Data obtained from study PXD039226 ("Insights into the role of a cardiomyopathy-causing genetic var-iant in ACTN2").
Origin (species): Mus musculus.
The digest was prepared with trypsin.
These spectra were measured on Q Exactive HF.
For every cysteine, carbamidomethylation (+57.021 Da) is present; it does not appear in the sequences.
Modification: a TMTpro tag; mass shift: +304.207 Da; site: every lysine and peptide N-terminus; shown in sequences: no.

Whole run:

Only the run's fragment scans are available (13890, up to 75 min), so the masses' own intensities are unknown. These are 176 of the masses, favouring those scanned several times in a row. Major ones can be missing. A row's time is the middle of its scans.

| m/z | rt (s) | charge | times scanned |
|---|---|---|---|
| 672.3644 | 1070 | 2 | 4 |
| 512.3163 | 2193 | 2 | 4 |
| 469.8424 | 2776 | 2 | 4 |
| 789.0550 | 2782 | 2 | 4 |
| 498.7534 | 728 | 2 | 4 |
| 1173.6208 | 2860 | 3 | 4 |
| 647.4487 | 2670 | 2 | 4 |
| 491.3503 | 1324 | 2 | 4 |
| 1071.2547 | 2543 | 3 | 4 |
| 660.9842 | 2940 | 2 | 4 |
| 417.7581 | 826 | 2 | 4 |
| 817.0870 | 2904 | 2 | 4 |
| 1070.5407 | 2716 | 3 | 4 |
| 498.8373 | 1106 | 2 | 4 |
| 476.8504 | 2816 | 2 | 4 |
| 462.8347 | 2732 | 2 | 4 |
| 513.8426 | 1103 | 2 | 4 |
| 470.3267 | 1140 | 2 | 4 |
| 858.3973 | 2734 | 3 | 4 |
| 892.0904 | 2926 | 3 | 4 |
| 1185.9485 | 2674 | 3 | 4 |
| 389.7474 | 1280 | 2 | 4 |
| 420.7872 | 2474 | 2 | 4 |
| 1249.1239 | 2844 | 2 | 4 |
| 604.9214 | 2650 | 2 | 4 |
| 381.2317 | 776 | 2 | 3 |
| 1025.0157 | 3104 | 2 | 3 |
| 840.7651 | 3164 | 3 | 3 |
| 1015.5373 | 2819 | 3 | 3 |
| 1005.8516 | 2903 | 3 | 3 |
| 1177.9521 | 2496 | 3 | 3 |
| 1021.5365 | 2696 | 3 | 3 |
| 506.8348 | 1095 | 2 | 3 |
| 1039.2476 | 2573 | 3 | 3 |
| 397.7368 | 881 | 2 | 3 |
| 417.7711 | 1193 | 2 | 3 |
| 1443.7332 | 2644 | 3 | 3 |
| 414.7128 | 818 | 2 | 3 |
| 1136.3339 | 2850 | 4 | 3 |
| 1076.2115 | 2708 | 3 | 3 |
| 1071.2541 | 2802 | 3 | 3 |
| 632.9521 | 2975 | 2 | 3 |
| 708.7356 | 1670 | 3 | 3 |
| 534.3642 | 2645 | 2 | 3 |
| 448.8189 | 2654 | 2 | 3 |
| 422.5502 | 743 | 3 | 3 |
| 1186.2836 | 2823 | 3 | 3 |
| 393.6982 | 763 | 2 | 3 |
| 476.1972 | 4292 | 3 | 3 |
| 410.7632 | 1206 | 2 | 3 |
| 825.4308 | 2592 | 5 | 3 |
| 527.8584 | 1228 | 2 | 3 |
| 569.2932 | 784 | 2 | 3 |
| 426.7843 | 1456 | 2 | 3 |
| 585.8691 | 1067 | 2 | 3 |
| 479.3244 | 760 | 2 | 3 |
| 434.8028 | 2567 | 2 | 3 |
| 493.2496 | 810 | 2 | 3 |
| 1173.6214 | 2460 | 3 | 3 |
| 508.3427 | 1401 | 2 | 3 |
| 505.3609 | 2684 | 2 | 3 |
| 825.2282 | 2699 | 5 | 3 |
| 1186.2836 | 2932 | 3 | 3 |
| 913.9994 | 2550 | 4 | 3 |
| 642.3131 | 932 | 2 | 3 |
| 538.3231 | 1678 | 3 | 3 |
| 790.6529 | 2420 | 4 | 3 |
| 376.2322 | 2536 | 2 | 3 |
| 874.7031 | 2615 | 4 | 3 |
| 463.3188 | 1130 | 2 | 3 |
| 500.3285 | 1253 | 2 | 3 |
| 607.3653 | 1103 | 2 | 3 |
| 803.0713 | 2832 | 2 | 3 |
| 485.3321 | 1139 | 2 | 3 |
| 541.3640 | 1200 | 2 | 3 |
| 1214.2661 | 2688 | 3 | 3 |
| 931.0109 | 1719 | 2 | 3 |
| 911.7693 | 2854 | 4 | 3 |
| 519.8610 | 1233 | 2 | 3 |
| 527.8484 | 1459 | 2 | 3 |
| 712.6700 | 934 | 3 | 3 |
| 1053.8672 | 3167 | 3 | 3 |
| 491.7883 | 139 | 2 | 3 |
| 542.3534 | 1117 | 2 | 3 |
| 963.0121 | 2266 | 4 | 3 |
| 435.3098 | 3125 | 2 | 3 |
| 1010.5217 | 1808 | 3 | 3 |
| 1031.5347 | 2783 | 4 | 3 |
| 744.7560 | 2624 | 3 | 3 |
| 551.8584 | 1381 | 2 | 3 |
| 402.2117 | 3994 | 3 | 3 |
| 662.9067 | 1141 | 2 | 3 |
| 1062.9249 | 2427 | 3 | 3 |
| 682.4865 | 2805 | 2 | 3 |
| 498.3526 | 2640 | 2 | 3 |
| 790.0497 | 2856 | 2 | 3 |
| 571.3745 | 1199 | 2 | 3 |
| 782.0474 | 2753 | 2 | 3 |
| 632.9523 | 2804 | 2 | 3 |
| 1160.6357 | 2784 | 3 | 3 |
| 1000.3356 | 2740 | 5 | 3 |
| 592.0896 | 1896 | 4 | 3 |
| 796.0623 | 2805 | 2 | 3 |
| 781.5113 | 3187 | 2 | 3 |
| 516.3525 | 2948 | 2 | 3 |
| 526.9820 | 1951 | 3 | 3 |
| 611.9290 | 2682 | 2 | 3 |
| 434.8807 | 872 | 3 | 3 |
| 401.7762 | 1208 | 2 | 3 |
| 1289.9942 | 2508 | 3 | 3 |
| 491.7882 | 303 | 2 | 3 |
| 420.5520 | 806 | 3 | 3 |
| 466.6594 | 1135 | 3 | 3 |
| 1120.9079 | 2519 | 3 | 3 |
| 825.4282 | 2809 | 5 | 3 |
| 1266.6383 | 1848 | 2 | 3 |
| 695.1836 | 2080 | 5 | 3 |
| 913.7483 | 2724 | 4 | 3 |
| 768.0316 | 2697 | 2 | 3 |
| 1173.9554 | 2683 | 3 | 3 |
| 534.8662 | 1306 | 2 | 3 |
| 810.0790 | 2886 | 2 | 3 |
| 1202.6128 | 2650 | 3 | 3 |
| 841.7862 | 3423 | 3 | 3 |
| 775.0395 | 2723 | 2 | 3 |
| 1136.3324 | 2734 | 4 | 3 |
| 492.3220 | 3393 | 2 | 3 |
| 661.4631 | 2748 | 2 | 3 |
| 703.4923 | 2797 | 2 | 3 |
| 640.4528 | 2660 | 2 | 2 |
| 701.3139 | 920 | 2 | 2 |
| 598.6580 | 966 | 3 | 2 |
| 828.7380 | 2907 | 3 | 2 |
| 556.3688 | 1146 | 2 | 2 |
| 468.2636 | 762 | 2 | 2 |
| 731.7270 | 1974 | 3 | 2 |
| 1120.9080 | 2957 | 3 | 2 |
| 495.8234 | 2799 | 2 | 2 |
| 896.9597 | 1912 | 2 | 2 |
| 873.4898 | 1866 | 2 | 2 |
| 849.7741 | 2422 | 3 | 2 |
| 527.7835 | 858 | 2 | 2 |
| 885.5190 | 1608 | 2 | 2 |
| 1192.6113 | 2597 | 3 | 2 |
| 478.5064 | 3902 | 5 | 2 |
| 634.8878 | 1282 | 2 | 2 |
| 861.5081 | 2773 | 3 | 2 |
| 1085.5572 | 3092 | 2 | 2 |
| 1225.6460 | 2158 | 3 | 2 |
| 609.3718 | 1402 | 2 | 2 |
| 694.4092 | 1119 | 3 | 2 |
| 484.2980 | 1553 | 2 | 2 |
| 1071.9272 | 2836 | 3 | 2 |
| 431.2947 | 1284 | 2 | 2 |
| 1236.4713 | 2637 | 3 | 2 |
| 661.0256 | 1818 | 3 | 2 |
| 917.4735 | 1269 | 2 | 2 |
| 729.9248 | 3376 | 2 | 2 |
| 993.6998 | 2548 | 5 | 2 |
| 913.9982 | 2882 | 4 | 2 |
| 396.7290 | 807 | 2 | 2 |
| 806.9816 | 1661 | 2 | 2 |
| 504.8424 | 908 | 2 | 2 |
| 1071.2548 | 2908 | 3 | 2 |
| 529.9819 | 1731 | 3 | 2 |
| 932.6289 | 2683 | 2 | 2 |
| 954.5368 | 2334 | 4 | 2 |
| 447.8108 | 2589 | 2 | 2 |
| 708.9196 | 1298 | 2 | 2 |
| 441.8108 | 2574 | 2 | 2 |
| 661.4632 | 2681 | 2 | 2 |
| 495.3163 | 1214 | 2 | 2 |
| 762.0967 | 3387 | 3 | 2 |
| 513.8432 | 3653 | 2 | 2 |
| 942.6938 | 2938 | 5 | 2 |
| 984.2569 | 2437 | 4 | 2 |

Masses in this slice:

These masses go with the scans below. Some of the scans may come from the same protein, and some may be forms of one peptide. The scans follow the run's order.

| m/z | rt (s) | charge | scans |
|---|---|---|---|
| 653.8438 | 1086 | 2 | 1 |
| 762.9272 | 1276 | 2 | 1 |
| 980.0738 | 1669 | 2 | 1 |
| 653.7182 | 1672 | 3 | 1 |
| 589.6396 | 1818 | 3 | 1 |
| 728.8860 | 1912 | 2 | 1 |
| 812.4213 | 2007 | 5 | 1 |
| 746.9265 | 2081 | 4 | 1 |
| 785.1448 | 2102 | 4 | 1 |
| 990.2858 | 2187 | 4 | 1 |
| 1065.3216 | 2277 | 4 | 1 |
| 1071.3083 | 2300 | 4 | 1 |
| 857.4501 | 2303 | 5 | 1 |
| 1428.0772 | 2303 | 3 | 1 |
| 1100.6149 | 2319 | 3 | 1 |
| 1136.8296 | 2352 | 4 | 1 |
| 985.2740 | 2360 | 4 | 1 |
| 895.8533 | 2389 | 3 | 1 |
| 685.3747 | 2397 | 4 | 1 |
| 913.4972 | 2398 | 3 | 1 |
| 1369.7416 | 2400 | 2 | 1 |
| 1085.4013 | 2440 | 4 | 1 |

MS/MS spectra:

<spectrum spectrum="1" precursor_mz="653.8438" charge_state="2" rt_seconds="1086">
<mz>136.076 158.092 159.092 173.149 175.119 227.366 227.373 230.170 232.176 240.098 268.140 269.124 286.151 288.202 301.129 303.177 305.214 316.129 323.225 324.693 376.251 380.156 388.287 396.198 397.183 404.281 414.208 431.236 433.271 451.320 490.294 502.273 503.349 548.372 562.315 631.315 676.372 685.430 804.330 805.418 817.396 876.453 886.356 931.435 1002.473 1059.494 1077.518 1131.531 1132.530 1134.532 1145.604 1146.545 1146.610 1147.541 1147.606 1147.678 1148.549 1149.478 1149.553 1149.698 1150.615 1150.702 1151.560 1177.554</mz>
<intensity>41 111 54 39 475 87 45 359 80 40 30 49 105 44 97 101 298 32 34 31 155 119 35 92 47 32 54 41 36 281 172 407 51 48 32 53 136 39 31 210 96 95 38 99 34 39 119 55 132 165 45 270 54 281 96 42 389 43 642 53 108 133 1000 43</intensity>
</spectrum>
Ranking:
1. ANWEAQQR, probability 99%
Protein: Septin-7 (Septin7, O55131)
Assignments: 175.119 (y1+) | 502.273 (y4+) | 305.214 (cleaved tag) | 805.418 (b4+) | 490.294 (b2+) | 376.251 (b1+) | 676.372 (b3+) | 158.092 (y1-NH3+) | 286.151 (y2-NH3+) | 303.177 (y2+) | 931.435 (y7+) | 817.396 (y6+) | 876.453 (b5+) | 414.208 (y3-NH3+) | 159.092 (immonium W) | 631.315 (y5+) | 431.236 (y3+)

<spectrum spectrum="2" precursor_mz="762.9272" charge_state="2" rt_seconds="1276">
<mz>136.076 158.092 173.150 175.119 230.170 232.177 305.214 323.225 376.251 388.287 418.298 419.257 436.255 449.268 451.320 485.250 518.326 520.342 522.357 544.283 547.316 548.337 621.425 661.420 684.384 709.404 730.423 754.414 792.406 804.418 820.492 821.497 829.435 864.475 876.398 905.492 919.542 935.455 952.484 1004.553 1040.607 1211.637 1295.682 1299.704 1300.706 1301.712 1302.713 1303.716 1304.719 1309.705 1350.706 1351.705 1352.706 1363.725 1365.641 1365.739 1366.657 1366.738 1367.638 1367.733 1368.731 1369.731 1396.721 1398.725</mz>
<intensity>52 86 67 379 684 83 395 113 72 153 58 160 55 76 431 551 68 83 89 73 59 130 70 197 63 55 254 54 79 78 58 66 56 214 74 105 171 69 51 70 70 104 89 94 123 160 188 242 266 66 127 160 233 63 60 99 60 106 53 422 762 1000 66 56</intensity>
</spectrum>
Ranking: no confident match

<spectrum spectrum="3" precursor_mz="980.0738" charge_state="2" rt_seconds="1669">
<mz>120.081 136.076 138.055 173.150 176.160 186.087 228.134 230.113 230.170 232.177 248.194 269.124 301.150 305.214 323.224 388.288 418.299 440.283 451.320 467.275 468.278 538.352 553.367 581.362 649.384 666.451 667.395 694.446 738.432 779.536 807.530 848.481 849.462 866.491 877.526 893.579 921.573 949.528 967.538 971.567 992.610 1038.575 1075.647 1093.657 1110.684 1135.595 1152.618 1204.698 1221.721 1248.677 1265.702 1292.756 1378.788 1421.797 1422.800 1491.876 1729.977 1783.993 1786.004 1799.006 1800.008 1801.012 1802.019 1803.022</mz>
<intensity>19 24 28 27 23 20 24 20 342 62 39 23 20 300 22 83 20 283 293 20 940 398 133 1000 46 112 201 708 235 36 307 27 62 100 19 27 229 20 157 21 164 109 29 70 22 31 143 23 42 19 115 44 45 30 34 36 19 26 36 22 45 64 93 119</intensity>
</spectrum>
Ranking:
1. YLILNATQAESK, probability 99%
Protein: 14-3-3 protein beta/alpha (Ywhab, Q9CQV8)
Assignments: 581.362 (b2+) | 468.278 (b1+) | 694.446 (b3+) | 538.352 (y2+) | 807.530 (b4+) | 305.214 (cleaved tag) | 451.320 (y1+) | 440.283 (a1+) | 738.432 (y4+) | 921.573 (b5+) | 667.395 (y3+) | 992.610 (b6+) | 967.538 (y6+) | 1152.618 (y8+) | 553.367 (a2+) | 1265.702 (y9+) | 666.451 (a3+) | 1038.575 (y7+) | 866.491 (y5+) | 1093.657 (b7+) | 849.462 (y5-NH3+) | 649.384 (y3-H2O+) | 1378.788 (y10+) | 1292.756 (b9+) | 1221.721 (b8+) | 1491.876 (y11+) | 779.536 (a4+) | 1422.800 (b10+ iso1) | 1135.595 (y8-NH3+) | 1421.797 (b10+) | 1075.647 (b7-H2O+) | 893.579 (a5+) | 848.481 (y5-H2O+) | 228.134 (internal LN) | 136.076 (immonium Y) | 1204.698 (b8-NH3+) | 971.567 (prec-NH3++) | 301.150 (internal ATQ) | 186.087 (internal NA) | 230.113 (internal TQ) | 949.528 (y6-H2O+) | 1248.677 (y9-NH3+)

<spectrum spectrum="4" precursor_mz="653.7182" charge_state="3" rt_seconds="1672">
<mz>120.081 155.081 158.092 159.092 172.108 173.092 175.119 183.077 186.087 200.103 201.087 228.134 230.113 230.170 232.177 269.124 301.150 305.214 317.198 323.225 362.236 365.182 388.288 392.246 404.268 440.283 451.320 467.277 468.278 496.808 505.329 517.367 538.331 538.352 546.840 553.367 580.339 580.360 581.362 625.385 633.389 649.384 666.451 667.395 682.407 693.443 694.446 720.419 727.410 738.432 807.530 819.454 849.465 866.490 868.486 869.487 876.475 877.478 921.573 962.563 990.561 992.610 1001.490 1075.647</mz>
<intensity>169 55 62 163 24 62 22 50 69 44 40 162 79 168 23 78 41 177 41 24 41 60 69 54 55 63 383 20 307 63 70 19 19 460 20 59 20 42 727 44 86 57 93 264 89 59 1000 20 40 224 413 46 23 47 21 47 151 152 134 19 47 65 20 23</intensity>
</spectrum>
Same neutral mass as scan 3, at another charge and at about the same time. Recurring here: that scan's b4+, b5+, b6+, y1+, y2+, y3+, y4+ and y5+.
Ranking:
1. YLILNATQAESK, probability 99%
Protein: 14-3-3 protein beta/alpha (Ywhab, Q9CQV8)
Assignments: 694.446 (b3+) | 581.362 (b2+) | 538.352 (y2+) | 807.530 (b4+) | 451.320 (y1+) | 468.278 (b1+) | 667.395 (y3+) | 738.432 (y4+) | 305.214 (cleaved tag) | 228.134 (internal LN) | 921.573 (b5+) | 666.451 (a3+) | 230.113 (internal TQ) | 186.087 (internal NA) | 992.610 (b6+) | 440.283 (a1+) | 158.092 (internal NA-CO) | 173.092 (internal AT) | 553.367 (a2+) | 649.384 (y3-H2O+) | 155.081 (internal AT-H2O) | 183.077 (internal AE-H2O) | 866.490 (y5+) | 200.103 (internal QA) | 301.150 (internal ATQ) | 201.087 (internal AE) | 172.108 (internal QA-CO) | 1075.647 (b7-H2O+) | 849.465 (y5-NH3+) | 720.419 (y4-H2O+)

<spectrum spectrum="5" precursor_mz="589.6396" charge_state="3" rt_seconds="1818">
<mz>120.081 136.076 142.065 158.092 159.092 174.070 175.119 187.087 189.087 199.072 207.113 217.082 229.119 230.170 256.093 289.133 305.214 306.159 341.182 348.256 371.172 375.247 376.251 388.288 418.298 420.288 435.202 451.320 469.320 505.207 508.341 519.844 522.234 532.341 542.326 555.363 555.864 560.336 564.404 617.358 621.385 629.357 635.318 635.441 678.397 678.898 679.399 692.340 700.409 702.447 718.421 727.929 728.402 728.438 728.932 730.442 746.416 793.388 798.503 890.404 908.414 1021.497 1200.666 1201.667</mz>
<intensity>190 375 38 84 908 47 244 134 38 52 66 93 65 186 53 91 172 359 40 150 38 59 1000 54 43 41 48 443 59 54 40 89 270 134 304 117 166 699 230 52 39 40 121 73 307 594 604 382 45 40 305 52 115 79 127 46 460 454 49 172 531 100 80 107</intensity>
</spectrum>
Ranking:
1. APSWIDTGLSEMR, probability 99%
Protein: Alpha-crystallin B chain (Cryab, P23927)
Assignments: 376.251 (b1+) | 159.092 (immonium W) | 560.336 (b3+) | 908.414 (y8+) | 746.416 (b4+) | 793.388 (y7+) | 692.340 (y6+) | 306.159 (y2+) | 718.421 (a4+) | 542.326 (b3-H2O+) | 522.234 (y4+) | 175.119 (y1+) | 305.214 (cleaved tag) | 890.404 (y8-H2O+) | 348.256 (a1+) | 532.341 (a3+) | 635.318 (y5+) | 728.402 (b4-H2O+) | 1021.497 (y9+) | 217.082 (internal DT) | 289.133 (y2-NH3+) | 158.092 (y1-NH3+) | 229.119 (internal ID) | 505.207 (y4-NH3+) | 199.072 (internal DT-H2O) | 435.202 (y3+) | 371.172 (internal PSW) | 189.087 (internal DT-CO)

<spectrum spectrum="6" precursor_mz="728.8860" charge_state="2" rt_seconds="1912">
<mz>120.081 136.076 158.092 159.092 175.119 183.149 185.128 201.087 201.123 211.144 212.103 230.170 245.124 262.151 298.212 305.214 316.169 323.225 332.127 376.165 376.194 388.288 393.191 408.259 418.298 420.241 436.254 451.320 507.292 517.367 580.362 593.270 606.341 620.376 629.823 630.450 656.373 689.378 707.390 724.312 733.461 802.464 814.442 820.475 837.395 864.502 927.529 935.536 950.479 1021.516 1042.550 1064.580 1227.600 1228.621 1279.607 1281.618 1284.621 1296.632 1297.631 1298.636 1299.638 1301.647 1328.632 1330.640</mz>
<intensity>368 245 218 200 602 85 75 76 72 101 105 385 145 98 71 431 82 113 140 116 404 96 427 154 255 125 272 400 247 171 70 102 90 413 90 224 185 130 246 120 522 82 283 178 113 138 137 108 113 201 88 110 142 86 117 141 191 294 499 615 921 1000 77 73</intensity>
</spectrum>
Ranking:
1. MALLMAEMSR, probability 99%
Protein: Vinculin (Vcl, Q64727)
Assignments: 175.119 (y1+) | 733.461 (b4+) | 305.214 (cleaved tag) | 393.191 (y3+) | 620.376 (b3+) | 436.254 (b1+) | 507.292 (b2+) | 158.092 (y1-NH3+) | 1021.516 (y9+) | 408.259 (a1+) | 245.124 (y2-NH3+) | 332.127 (internal MAE) | 864.502 (b5+) | 724.312 (y6+) | 376.165 (y3-NH3+) | 837.395 (y7+) | 950.479 (y8+) | 1064.580 (b7+) | 935.536 (b6+) | 593.270 (y5+) | 262.151 (y2+) | 316.169 (internal LMA) | 298.212 (internal ALL)

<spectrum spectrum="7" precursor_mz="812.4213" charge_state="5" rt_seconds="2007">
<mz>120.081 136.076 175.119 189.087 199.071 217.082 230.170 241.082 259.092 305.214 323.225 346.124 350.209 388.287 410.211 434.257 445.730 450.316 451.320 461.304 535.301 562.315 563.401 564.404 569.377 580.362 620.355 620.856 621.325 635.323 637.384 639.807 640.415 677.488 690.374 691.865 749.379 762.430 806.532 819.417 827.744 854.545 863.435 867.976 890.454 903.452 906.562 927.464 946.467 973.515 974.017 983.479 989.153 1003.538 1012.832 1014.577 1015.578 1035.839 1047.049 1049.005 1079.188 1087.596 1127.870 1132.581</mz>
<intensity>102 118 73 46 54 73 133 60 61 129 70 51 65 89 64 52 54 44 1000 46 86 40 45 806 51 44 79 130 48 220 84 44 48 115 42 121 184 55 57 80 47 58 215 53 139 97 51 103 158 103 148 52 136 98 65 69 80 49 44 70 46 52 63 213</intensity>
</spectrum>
Ranking:
1. EQQEAIEHIDEVQNEIDRLNEQASEEILK, probability 99%
Protein: Protein SET (Set, Q9EQU5)
Assignments: 451.320 (y1+) | 564.404 (y2+) | 635.323 (b8++) | 863.435 (b12++) | 1132.581 (b7+) | 749.379 (b10++) | 946.467 (b21+++) | 890.454 (b5+) | 989.153 (b22+++) | 305.214 (cleaved tag) | 691.865 (b9++) | 677.488 (y3+) | 927.464 (b13++) | 1003.538 (b6+) | 903.452 (b20+++) | 819.417 (b4+) | 217.082 (internal SE) | 1049.005 (b15++) | 1012.832 (b23+++) | 1127.870 (b26+++) | 259.092 (internal EE) | 241.082 (internal EE-H2O) | 806.532 (y4+) | 199.071 (internal SE-H2O) | 434.257 (b1+) | 346.124 (internal SEE) | 827.744 (b18+++) | 189.087 (internal SE-CO) | 690.374 (b3+) | 562.315 (b2+)

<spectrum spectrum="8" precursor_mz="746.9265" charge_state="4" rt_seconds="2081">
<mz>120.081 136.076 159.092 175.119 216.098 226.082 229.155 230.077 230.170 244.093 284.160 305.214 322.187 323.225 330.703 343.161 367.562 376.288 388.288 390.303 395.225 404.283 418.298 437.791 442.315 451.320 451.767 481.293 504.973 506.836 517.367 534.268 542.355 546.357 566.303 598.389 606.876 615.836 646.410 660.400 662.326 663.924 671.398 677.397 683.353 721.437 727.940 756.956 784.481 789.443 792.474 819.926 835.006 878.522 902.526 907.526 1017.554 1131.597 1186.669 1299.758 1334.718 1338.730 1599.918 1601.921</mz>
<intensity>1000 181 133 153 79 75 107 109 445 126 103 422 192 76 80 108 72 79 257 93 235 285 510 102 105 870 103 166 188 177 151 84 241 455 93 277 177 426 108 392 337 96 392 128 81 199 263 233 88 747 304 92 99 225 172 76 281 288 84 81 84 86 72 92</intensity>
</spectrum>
Ranking:
1. KHPELIDAAFTNFFFFK, probability 99%
Protein: Protein O-glucosyltransferase 2 (Poglut2, Q9JHP7)
Assignments: 120.081 (immonium F) | 451.320 (y1+) | 305.214 (cleaved tag) | 792.474 (b9++) | 598.389 (y2+) | 756.956 (b8++) | 721.437 (b7++) | 504.973 (b8+++) | 481.293 (b7+++) | 437.791 (b2++) | 663.924 (b6++) | 907.526 (b11-H2O++) | 367.562 (b4+++)

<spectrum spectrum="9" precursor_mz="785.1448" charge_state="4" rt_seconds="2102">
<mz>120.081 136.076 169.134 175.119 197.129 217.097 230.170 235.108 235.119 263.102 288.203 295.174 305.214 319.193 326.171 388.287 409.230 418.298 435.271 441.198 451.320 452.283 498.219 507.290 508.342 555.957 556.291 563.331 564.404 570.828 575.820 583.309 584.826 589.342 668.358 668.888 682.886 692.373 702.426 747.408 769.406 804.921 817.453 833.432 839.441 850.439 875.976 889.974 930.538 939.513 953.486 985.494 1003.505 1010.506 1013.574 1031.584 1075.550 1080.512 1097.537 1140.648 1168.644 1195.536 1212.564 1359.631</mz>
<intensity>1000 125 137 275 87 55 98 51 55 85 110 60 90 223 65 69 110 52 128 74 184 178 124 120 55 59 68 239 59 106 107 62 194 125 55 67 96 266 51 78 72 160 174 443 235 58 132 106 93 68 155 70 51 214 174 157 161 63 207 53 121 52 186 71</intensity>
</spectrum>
Ranking:
1. FHLDLTHPVEDGIFDSGNFEQFLR, probability 99%
Protein: Ribosomal protein eL22-like 1 (Rpl22l1, Q9D7S7)
Assignments: 120.081 (immonium F) | 833.432 (b12++) | 175.119 (y1+) | 692.373 (y5+) | 563.331 (y4+) | 839.441 (y6+) | 1010.506 (y8+) | 1097.537 (y9+) | 584.826 (b7++) | 1212.564 (y10+) | 452.283 (b1+) | 817.453 (b4+) | 1013.574 (b6-H2O+) | 804.921 (b11++) | 1031.584 (b6+) | 953.486 (y7+) | 169.134 (internal PV-CO) | 435.271 (y3+) | 589.342 (b2+) | 498.219 (internal PVEDG) | 1168.644 (b7+) | 507.290 (b6-H2O++) | 409.230 (b4++) | 288.203 (y2+) | 575.820 (b7-H2O++) | 889.974 (b13++) | 682.886 (b9++) | 930.538 (b5+) | 305.214 (cleaved tag) | 197.129 (internal PV) | 263.102 (internal FD) | 747.408 (b10++) | 441.198 (internal PVED) | 1359.631 (y11+) | 556.291 (b12+++ iso1) | 326.171 (internal PVE) | 1080.512 (y9-NH3+) | 295.174 (b2++) | 555.957 (b12+++) | 235.119 (internal HP) | 1140.648 (a7+) | 1195.536 (y10-NH3+) | 702.426 (b3+) | 235.108 (internal FD-CO)

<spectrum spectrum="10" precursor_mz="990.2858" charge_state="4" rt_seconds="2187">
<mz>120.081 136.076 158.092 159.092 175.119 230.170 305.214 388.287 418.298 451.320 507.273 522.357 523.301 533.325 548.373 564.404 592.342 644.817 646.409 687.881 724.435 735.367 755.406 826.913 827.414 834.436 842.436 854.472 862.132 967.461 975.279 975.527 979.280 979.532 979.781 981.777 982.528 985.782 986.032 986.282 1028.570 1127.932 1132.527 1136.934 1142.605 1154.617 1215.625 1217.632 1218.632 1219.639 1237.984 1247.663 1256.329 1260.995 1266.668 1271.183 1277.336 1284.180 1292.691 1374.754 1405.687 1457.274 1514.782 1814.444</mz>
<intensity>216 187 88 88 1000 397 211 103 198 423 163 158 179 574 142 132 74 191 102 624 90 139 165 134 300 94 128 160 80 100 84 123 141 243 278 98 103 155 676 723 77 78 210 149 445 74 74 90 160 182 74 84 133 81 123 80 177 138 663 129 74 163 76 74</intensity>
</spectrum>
Ranking: no peptide assigned

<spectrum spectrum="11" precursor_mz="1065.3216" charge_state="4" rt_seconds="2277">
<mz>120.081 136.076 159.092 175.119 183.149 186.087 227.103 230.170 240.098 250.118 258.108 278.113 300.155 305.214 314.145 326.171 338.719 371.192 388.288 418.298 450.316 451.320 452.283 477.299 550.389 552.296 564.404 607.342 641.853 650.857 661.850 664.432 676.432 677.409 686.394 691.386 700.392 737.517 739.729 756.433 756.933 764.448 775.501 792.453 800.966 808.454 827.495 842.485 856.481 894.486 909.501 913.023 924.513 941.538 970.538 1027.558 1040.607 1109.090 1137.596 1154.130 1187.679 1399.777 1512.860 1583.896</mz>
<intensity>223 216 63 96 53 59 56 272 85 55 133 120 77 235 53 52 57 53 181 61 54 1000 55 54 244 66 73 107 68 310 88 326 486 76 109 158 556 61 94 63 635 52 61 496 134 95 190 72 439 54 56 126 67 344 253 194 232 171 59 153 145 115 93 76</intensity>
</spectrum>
Ranking:
1. KSEMESVLAQLDNYGQQELADLFVNYNVK, probability 99%
Protein: Glycine--tRNA ligase (Gars1, Q9CZD3)
Assignments: 451.320 (y1+) | 756.933 (b8++) | 700.392 (b7++) | 792.453 (b9++) | 856.481 (b10++) | 941.538 (y5+) | 664.432 (y3+) | 650.857 (b6++) | 970.538 (b12++) | 550.389 (y2+) | 305.214 (cleaved tag) | 1040.607 (y6+) | 120.081 (immonium F) | 136.076 (immonium Y) | 1027.558 (b13++) | 827.495 (y4+) | 1109.090 (b14++) | 691.386 (b7-H2O++) | 1187.679 (y7+) | 258.108 (internal QE) | 913.023 (b11++) | 278.113 (internal NY) | 1399.777 (b7+) | 607.342 (b5++) | 1512.860 (b8+) | 240.098 (internal QE-H2O) | 300.155 (internal LAD) | 1583.896 (b9+) | 641.853 (b6-H2O++) | 924.513 (y5-NH3+) | 737.517 (b1+) | 186.087 (internal GQ) | 1137.596 (b15++) | 250.118 (internal NY-CO) | 477.299 (b3++) | 371.192 (internal QEL) | 314.145 (internal GQQ)

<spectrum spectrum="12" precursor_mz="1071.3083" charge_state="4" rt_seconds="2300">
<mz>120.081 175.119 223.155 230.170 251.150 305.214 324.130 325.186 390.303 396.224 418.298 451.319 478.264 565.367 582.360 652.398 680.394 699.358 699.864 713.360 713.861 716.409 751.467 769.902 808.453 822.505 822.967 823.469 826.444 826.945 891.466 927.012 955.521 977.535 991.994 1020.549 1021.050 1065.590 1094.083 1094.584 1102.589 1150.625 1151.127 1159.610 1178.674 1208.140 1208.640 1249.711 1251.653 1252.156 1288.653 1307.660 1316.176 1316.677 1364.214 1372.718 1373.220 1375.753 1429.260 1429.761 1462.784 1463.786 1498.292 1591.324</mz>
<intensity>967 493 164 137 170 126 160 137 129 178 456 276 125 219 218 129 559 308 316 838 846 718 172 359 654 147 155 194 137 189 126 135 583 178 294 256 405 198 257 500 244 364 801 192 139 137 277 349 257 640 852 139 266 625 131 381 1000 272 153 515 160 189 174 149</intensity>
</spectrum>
Ranking:
1. LFDQFFGEHLLESDLFSTATSLSPFYLRPPSFLR, probability 99%
Protein: Alpha-crystallin B chain (Cryab, P23927)
Assignments: 1373.220 (y24++ iso1) | 120.081 (immonium F) | 1288.653 (b8+) | 713.861 (b9++ iso1) | 713.360 (b9++) | 1151.127 (y20++ iso1) | 716.409 (y6+) | 808.453 (b4+) | 1316.677 (y23++ iso1) | 955.521 (b5+) | 680.394 (b3+) | 1094.584 (y19++ iso1) | 175.119 (y1+) | 418.298 (b1+) | 1021.050 (y18++ iso1) | 1372.718 (y24++) | 1150.625 (y20++) | 769.902 (b10++) | 991.994 (b14++) | 1208.640 (y21++ iso1) | 1375.753 (y11-NH3+) | 1316.176 (y23++) | 1094.083 (y19++) | 1020.549 (y18++) | 1102.589 (b6+) | 565.367 (b2+) | 1159.610 (b7+) | 826.945 (b11++ iso1) | 1463.786 (y12-NH3+ iso1) | 251.150 (internal HL) | 223.155 (internal HL-CO) | 1462.784 (y12-NH3+) | 324.130 (internal GEH) | 1429.260 (y25++) | 1307.660 (y23-NH3++) | 826.444 (b11++) | 1208.140 (y21++) | 1364.214 (y24-NH3++) | 652.398 (a3+) | 390.303 (a1+) | 305.214 (cleaved tag)

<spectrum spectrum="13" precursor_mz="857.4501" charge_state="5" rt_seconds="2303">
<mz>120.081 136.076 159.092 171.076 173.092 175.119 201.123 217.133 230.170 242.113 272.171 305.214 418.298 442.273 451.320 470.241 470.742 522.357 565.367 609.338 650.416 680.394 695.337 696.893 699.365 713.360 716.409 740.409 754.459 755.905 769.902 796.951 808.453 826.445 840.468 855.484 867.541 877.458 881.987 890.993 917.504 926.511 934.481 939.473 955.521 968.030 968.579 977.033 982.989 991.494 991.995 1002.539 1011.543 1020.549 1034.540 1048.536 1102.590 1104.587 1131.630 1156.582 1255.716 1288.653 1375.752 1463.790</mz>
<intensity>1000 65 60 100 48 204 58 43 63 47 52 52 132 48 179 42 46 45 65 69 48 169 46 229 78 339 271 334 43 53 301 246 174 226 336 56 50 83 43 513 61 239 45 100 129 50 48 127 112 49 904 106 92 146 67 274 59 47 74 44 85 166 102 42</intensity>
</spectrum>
Ranking:
1. LFDQFFGEHLLESDLFSTATSLSPFYLRPPSFLR via the M+1 peak, probability 99%
Protein: Alpha-crystallin B chain (Cryab, P23927)
Assignments: 120.081 (immonium F) | 991.995 (b14++) | 890.993 (y15++) | 713.360 (b9++) | 840.468 (y14++) | 740.409 (y12++) | 769.902 (b10++) | 1048.536 (b15++) | 716.409 (y6+) | 796.951 (y13++) | 926.511 (y16++) | 696.893 (y11++) | 826.445 (b11++) | 175.119 (y1+) | 808.453 (b4+) | 680.394 (b3+) | 1288.653 (b8+) | 1020.549 (y18++) | 418.298 (b1+) | 955.521 (b5+) | 977.033 (y17++) | 982.989 (b14-H2O++) | 1375.752 (y11-NH3+) | 1011.543 (y18-H2O++) | 1131.630 (y9-NH3+) | 136.076 (immonium Y) | 565.367 (b2+) | 917.504 (y16-H2O++) | 1102.590 (b6+) | 201.123 (internal SL) | 855.484 (y7-NH3+) | 305.214 (cleaved tag) | 968.030 (y17-H2O++) | 173.092 (internal TA) | 934.481 (b13++) | 1156.582 (b17-H2O++) | 881.987 (y15-H2O++)

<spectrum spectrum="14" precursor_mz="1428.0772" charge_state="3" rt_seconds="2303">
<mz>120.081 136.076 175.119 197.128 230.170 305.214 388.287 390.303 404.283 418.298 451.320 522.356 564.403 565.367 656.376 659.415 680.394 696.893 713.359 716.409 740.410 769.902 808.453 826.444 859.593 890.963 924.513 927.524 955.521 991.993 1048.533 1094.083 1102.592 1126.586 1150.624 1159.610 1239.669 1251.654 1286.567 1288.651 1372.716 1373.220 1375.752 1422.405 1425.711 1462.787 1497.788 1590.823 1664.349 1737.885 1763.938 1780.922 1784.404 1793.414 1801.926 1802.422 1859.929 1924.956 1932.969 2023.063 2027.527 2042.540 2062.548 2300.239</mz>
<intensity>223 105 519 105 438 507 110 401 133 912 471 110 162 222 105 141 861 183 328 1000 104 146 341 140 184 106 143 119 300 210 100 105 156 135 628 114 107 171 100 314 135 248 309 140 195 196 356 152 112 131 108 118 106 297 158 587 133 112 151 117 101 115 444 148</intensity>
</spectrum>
The same neutral mass as scan 12, at another charge and at about the same time. The peaks in common include scan 12's b10++, b11++, b14++, y1+, y6+, y19++, y20++ and y24++.
Ranking:
1. LFDQFFGEHLLESDLFSTATSLSPFYLRPPSFLR, probability 99%
Protein: Alpha-crystallin B chain (Cryab, P23927)
Assignments: 716.409 (y6+) | 418.298 (b1+) | 680.394 (b3+) | 1150.624 (y20++) | 1802.422 (y31++ iso1) | 175.119 (y1+) | 305.214 (cleaved tag) | 390.303 (a1+) | 1497.788 (y26++) | 808.453 (b4+) | 713.359 (b9++) | 1288.651 (b8+) | 1375.752 (y11-NH3+) | 955.521 (b5+) | 1793.414 (y31-NH3++) | 1373.220 (y24++ iso1) | 120.081 (immonium F) | 565.367 (b2+) | 991.993 (b14++) | 1462.787 (y12-NH3+) | 1425.711 (b9+) | 696.893 (y11++) | 1801.926 (y31++) | 1102.592 (b6+) | 1590.823 (y28++) | 1932.969 (y33++) | 2300.239 (y20+) | 769.902 (b10++) | 826.444 (b11++) | 1422.405 (prec-NH3+++) | 1372.716 (y24++) | 1737.885 (y30++) | 927.524 (a5+) | 1780.922 (b12+) | 2023.063 (y18-NH3+) | 1159.610 (b7+) | 1664.349 (y29++) | 1763.938 (y15-NH3+) | 890.963 (b12++) | 1094.083 (y19++) | 136.076 (immonium Y) | 740.410 (y12++) | 1048.533 (b15++)

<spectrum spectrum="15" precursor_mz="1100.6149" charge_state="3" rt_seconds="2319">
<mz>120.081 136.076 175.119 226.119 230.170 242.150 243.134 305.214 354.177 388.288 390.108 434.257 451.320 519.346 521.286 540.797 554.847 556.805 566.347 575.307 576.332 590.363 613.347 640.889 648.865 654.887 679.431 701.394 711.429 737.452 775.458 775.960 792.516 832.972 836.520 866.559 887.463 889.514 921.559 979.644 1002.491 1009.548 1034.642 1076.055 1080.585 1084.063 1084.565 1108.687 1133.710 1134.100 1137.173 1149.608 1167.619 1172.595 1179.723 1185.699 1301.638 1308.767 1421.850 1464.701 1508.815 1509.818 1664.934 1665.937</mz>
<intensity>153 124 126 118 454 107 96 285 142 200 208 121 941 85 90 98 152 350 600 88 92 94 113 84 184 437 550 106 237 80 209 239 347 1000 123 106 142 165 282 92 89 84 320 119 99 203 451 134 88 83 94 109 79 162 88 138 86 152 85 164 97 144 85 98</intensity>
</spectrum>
Ranking:
1. EKIEAELQDICNDVLELLDK, probability 99%
Protein: 14-3-3 protein beta/alpha (Ywhab, Q9CQV8)
Assignments: 832.972 (b9++) | 451.320 (y1+) | 566.347 (y2+) | 679.431 (y3+) | 1084.565 (b13++ iso1) | 654.887 (b6++) | 792.516 (y4+) | 1034.642 (y6+) | 305.214 (cleaved tag) | 921.559 (y5+) | 775.960 (b8++ iso1) | 711.429 (b7++) | 775.458 (b8++) | 390.108 (internal CND) | 1084.063 (b13++) | 889.514 (b10++) | 554.847 (b4++) | 1308.767 (b6+) | 1108.687 (b4+) | 434.257 (b1+) | 242.150 (internal LQ) | 866.559 (b2+) | 1665.937 (b9+ iso1) | 243.134 (internal IE) | 590.363 (b5++) | 979.644 (b3+) | 1133.710 (y7+) | 1179.723 (b5+) | 1664.934 (b9+) | 1421.850 (b7+)
Likely co-fragmented peptide: TLSSSTQASIEIDSLYEGIDFYTSITR [z=3] - 175.119 (y1+) | 519.346 (b2+) | 887.463 (y7+) | 1002.491 (y8+) | 1009.548 (b7+) | 1080.585 (b8+) | 1167.619 (b9+) | 1172.595 (y10+) | 1301.638 (y11+) | 1464.701 (y12+)

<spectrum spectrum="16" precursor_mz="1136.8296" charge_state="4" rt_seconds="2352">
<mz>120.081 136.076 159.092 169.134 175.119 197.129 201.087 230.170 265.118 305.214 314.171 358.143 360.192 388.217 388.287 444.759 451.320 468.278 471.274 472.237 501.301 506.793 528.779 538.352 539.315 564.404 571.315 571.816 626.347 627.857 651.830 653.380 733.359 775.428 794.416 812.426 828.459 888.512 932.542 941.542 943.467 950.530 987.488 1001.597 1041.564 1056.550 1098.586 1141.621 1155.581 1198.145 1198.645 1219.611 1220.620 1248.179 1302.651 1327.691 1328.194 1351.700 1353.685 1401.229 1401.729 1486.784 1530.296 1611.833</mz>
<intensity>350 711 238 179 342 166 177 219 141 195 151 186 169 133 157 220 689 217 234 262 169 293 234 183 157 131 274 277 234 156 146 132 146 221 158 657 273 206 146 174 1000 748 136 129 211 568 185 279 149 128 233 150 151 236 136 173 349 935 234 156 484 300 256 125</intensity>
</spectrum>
Ranking:
1. EGGVQLLLTIVDTPGFGDAVDNSNCWQPVIDYIDSK, probability 60%
Protein: Septin-7 (Septin7, O55131), if the peptide is right
Assignments: 136.076 (immonium Y) | 451.320 (y1+) | 120.081 (immonium F) | 159.092 (immonium W) | 775.428 (b5+) | 888.512 (b6+) | 305.214 (cleaved tag) | 538.352 (y2+) | 653.380 (y3+) | 1001.597 (b7+)

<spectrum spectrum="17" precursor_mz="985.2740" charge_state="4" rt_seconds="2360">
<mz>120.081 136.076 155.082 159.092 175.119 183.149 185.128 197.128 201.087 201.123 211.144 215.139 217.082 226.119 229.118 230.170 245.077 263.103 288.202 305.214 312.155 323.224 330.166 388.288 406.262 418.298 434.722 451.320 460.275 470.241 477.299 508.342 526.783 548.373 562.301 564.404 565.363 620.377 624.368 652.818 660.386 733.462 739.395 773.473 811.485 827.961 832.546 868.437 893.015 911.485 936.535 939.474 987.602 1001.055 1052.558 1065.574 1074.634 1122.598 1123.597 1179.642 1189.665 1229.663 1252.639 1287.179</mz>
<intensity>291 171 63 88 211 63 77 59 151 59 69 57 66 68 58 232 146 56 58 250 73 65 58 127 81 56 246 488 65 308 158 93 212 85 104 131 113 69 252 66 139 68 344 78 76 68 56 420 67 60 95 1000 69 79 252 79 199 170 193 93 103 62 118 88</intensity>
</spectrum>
Ranking:
1. TAFDEAIAELDTLNEESYKDSTLIMQLLR, probability 99%
Protein: 14-3-3 protein beta/alpha (Ywhab, Q9CQV8)
Assignments: 939.474 (b6+) | 868.437 (b5+) | 739.395 (b4+) | 120.081 (immonium F) | 1052.558 (b7+) | 624.368 (b3+) | 305.214 (cleaved tag) | 175.119 (y1+) | 1074.634 (y9+) | 1123.597 (b8+) | 136.076 (immonium Y) | 1122.598 (y16++) | 477.299 (b2+) | 201.087 (internal EA) | 245.077 (internal DE) | 660.386 (y5+) | 1252.639 (b9+) | 1189.665 (y10+) | 936.535 (y13++) | 1287.179 (y19++) | 406.262 (b1+) | 1065.574 (y15++) | 1001.055 (y14++) | 773.473 (y6+) | 185.128 (internal AI) | 811.485 (y11++) | 312.155 (internal LDT-H2O) | 987.602 (y8+) | 893.015 (y12++) | 217.082 (internal DT) | 1229.663 (y18++) | 911.485 (a6+) | 197.128 (internal TL-H2O) | 201.123 (internal LD-CO) | 229.118 (internal LD) | 288.202 (y2+) | 330.166 (internal LDT) | 215.139 (internal TL) | 263.103 (internal FD)

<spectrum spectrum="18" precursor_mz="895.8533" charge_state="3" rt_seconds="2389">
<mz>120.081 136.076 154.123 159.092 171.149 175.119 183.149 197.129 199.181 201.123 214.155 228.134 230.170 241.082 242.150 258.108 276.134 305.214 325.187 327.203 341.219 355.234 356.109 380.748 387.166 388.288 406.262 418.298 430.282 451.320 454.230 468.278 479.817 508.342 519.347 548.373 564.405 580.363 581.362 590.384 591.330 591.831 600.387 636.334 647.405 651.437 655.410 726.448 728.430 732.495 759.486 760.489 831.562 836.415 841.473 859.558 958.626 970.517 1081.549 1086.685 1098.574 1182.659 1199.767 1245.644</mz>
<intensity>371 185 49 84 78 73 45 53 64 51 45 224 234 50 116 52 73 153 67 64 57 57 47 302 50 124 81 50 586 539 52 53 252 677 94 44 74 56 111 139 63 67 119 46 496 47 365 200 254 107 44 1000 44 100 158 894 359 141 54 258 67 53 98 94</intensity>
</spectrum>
Ranking:
1. TLAGLVVQLLQFQEDAFGK, probability 99%
Protein: SWI/SNF complex subunit SMARCC1 (Smarcc1, P97496)
Assignments: 760.489 (b5+) | 859.558 (b6+) | 508.342 (y2+) | 451.320 (y1+) | 647.405 (b4+) | 120.081 (immonium F) | 655.410 (y3+) | 958.626 (b7+) | 1086.685 (b8+) | 228.134 (internal VQ) | 726.448 (y4+) | 841.473 (y5+) | 305.214 (cleaved tag) | 970.517 (y6+) | 590.384 (b3+) | 242.150 (internal QL) | 732.495 (a5+) | 1199.767 (b9+) | 1245.644 (y8+) | 519.347 (b2+) | 406.262 (b1+) | 276.134 (internal QF) | 1098.574 (y7+) | 327.203 (internal VVQ) | 341.219 (internal VQL) | 355.234 (internal QLL) | 1081.549 (y7-NH3+) | 258.108 (internal QE) | 214.155 (internal QL-CO) | 831.562 (a6+)

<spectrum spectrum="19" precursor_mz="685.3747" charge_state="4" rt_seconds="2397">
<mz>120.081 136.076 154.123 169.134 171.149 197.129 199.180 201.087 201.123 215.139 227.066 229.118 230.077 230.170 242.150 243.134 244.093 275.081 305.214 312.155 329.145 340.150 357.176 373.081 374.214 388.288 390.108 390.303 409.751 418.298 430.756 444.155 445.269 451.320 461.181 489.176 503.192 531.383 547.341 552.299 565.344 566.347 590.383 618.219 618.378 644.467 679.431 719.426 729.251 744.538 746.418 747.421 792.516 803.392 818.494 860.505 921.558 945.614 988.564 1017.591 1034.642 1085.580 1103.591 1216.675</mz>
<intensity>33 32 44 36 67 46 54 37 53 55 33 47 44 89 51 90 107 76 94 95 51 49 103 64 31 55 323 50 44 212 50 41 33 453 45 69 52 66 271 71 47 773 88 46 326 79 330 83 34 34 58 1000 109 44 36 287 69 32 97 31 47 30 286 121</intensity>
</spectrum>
Relative to scan 15, the neutral mass is about 561.35 Da lighter. The peaks in common include that scan's y1+, y2+, y3+, y4+, y5+ and y6+. Shifted by that mass: that scan's b3+ to 418.298 (b1+ here), b4+ to 547.341 (b2+ here), b5+ to 618.378 (b3+ here), b6+ to 747.421 (b4+ here), b7+ to 860.505 (b5+ here).
Ranking:
1. IEAELQDICNDVLELLDK, probability 99%
Protein: 14-3-3 protein beta/alpha (Ywhab, Q9CQV8)
Assignments: 747.421 (b4+) | 566.347 (y2+) | 451.320 (y1+) | 679.431 (y3+) | 618.378 (b3+) | 390.108 (internal CND) | 860.505 (b5+) | 1103.591 (b7+) | 547.341 (b2+) | 418.298 (b1+) | 1216.675 (b8+) | 792.516 (y4+) | 244.093 (internal QD) | 357.176 (internal LQD) | 988.564 (b6+) | 305.214 (cleaved tag) | 243.134 (internal EL) | 590.383 (a3+) | 719.426 (a4+) | 275.081 (internal CN) | 921.558 (y5+) | 489.176 (internal CNDV) | 215.139 (internal EL-CO) | 201.123 (internal DI-CO) | 503.192 (internal DICN) | 329.145 (internal NDV) | 242.150 (internal LQ) | 390.303 (a1+) | 229.118 (internal DI) | 1034.642 (y6+) | 230.077 (internal ND) | 201.087 (internal EA) | 1085.580 (b7-H2O+)

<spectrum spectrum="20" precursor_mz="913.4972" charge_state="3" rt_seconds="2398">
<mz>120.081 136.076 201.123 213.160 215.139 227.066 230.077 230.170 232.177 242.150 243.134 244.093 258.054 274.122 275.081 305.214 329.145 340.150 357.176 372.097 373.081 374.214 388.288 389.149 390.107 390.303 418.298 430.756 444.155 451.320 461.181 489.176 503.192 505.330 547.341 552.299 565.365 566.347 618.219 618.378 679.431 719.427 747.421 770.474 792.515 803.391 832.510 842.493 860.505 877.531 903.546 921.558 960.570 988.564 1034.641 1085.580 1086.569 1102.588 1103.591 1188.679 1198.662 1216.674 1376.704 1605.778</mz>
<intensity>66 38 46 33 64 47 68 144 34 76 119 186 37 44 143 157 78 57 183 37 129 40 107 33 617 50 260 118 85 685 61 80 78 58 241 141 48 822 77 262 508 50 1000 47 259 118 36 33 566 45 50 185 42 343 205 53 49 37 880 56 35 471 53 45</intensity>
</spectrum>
Same neutral mass as scan 19, at another charge and at about the same time. The peaks in common include scan 19's b7+, b8+, y1+, y2+, y3+, y4+, y5+ and y6+.
Ranking:
1. IEAELQDICNDVLELLDK, probability 99%
Protein: 14-3-3 protein beta/alpha (Ywhab, Q9CQV8)
Assignments: 747.421 (b4+) | 1103.591 (b7+) | 566.347 (y2+) | 451.320 (y1+) | 390.107 (internal CND) | 860.505 (b5+) | 679.431 (y3+) | 1216.674 (b8+) | 988.564 (b6+) | 618.378 (b3+) | 418.298 (b1+) | 792.515 (y4+) | 547.341 (b2+) | 1034.641 (y6+) | 244.093 (internal QD) | 921.558 (y5+) | 357.176 (internal LQD) | 305.214 (cleaved tag) | 275.081 (internal CN) | 243.134 (internal EL) | 489.176 (internal CNDV) | 329.145 (internal NDV) | 503.192 (internal DICN) | 242.150 (internal LQ) | 230.077 (internal ND) | 215.139 (internal EL-CO) | 1188.679 (a8+) | 1085.580 (b7-H2O+) | 1376.704 (b9+) | 719.427 (a4+) | 903.546 (y5-H2O+) | 390.303 (a1+) | 1086.569 (b7-NH3+) | 1605.778 (b11+) | 274.122 (internal IC) | 960.570 (a6+) | 832.510 (a5+) | 1198.662 (b8-H2O+) | 389.149 (internal DIC) | 842.493 (b5-H2O+) | 213.160 (internal VL)

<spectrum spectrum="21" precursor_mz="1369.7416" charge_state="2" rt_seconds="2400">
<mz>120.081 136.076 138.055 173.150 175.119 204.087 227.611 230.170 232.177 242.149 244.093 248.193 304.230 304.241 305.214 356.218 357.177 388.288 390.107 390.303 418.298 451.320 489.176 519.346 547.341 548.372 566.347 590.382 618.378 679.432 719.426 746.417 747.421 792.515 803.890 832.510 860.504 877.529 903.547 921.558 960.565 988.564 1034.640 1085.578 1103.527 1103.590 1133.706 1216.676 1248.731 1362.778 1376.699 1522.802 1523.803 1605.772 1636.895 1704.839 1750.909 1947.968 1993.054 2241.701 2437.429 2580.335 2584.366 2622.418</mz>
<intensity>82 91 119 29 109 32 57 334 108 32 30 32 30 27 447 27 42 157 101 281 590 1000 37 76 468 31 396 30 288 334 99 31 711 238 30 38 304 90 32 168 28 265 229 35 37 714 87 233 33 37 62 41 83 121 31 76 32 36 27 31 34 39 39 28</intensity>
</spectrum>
Same neutral mass as scan 19, in a different charge state and at about the same time. The peaks in common include scan 19's b7+, b8+, y1+, y2+, y3+, y4+, y5+ and y6+.
Ranking:
1. IEAELQDICNDVLELLDK, probability 99%
Protein: 14-3-3 protein beta/alpha (Ywhab, Q9CQV8)
Assignments: 451.320 (y1+) | 1103.590 (b7+) | 747.421 (b4+) | 418.298 (b1+) | 547.341 (b2+) | 305.214 (cleaved tag) | 566.347 (y2+) | 679.432 (y3+) | 860.504 (b5+) | 618.378 (b3+) | 390.303 (a1+) | 988.564 (b6+) | 792.515 (y4+) | 1216.676 (b8+) | 1034.640 (y6+) | 921.558 (y5+) | 1605.772 (b11+) | 390.107 (internal CND) | 719.426 (a4+) | 1133.706 (y7+) | 519.346 (a2+) | 1704.839 (b12+) | 1376.699 (b9+) | 357.177 (internal LQD) | 1522.802 (y10+) | 832.510 (a5+) | 1362.778 (y9+) | 489.176 (internal CNDV) | 1085.578 (b7-H2O+) | 1248.731 (y8+) | 242.149 (internal LQ) | 1750.909 (y12+) | 903.547 (y5-H2O+) | 244.093 (internal QD) | 590.382 (a3+) | 960.565 (a6+) | 356.218 (internal LEL)

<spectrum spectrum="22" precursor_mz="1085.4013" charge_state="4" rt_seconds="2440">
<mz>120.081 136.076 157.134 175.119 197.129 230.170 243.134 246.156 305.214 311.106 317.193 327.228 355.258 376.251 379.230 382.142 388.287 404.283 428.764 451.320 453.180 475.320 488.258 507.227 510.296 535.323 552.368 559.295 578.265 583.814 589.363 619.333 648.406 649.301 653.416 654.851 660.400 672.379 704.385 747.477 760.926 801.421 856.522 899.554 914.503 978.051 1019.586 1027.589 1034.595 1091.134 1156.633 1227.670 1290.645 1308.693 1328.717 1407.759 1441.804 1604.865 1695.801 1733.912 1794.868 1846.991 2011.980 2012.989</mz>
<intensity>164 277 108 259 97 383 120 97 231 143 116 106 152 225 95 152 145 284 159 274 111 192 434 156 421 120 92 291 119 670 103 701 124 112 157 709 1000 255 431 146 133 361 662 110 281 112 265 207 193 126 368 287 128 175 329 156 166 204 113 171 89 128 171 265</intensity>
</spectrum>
Ranking:
1. VMLVNSMNTVKELLPVLISAMKIFVTTK via the M+2 peak, probability 90%
Protein: Vinculin (Vcl, Q64727)
Assignments: 404.283 (b1+) | 451.320 (y1+) | 305.214 (cleaved tag) | 1034.595 (b13++) | 120.081 (immonium F) | 653.416 (y3+) | 747.477 (b4+) | 1091.134 (b14++) | 648.406 (b3+) | 535.323 (b2+) | 978.051 (b12++) | 899.554 (y5+) | 552.368 (y2+)

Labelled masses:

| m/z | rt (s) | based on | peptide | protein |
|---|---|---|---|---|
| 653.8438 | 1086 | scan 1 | ANWEAQQR | Septin7 |
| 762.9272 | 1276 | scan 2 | unassigned | - |
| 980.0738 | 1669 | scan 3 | YLILNATQAESK | Ywhab |
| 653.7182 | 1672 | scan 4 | YLILNATQAESK | Ywhab |
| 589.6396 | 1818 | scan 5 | APSWIDTGLSEMR | Cryab |
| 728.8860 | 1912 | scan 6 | MALLMAEMSR | Vcl |
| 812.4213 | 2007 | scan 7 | EQQEAIEHIDEVQNEIDRLNEQASEEILK | Set |
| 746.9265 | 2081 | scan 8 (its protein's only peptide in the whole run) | KHPELIDAAFTNFFFFK | Poglut2 (rests on one peptide) |
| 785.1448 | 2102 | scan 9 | FHLDLTHPVEDGIFDSGNFEQFLR | Rpl22l1 |
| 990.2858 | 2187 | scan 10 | unassigned | - |
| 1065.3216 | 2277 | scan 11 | KSEMESVLAQLDNYGQQELADLFVNYNVK | Gars1 |
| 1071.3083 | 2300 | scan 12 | LFDQFFGEHLLESDLFSTATSLSPFYLRPPSFLR | Cryab |
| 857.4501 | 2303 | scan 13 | LFDQFFGEHLLESDLFSTATSLSPFYLRPPSFLR via the M+1 peak | Cryab |
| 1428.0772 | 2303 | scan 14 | LFDQFFGEHLLESDLFSTATSLSPFYLRPPSFLR | Cryab |
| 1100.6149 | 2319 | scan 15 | EKIEAELQDICNDVLELLDK | Ywhab |
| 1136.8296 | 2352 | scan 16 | EGGVQLLLTIVDTPGFGDAVDNSNCWQPVIDYIDSK (uncertain) | Septin7, if the peptide is right |
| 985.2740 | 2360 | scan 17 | TAFDEAIAELDTLNEESYKDSTLIMQLLR | Ywhab |
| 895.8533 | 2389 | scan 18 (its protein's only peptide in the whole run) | TLAGLVVQLLQFQEDAFGK | Smarcc1 (rests on one peptide) |
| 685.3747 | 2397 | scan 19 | IEAELQDICNDVLELLDK | Ywhab |
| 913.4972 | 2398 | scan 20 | IEAELQDICNDVLELLDK | Ywhab |
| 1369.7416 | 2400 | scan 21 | IEAELQDICNDVLELLDK | Ywhab |
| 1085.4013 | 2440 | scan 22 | VMLVNSMNTVKELLPVLISAMKIFVTTK via the M+2 peak | Vcl |

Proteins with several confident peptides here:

- Scans 3, 4, 15, 17, 19, 20 and 21: 4 peptides of 14-3-3 protein beta/alpha (Ywhab, Q9CQV8). These scans cover residues 86-117 and 196-224 of its 246 residues.
- Scans 5, 12, 13 and 14: 2 peptides of Alpha-crystallin B chain (Cryab, P23927). These scans cover residues 23-69 of its 175 residues.
- Scans 6 and 22: 2 peptides of Vinculin (Vcl, Q64727). These scans cover residues 189-216 and 926-935 of its 1066 residues.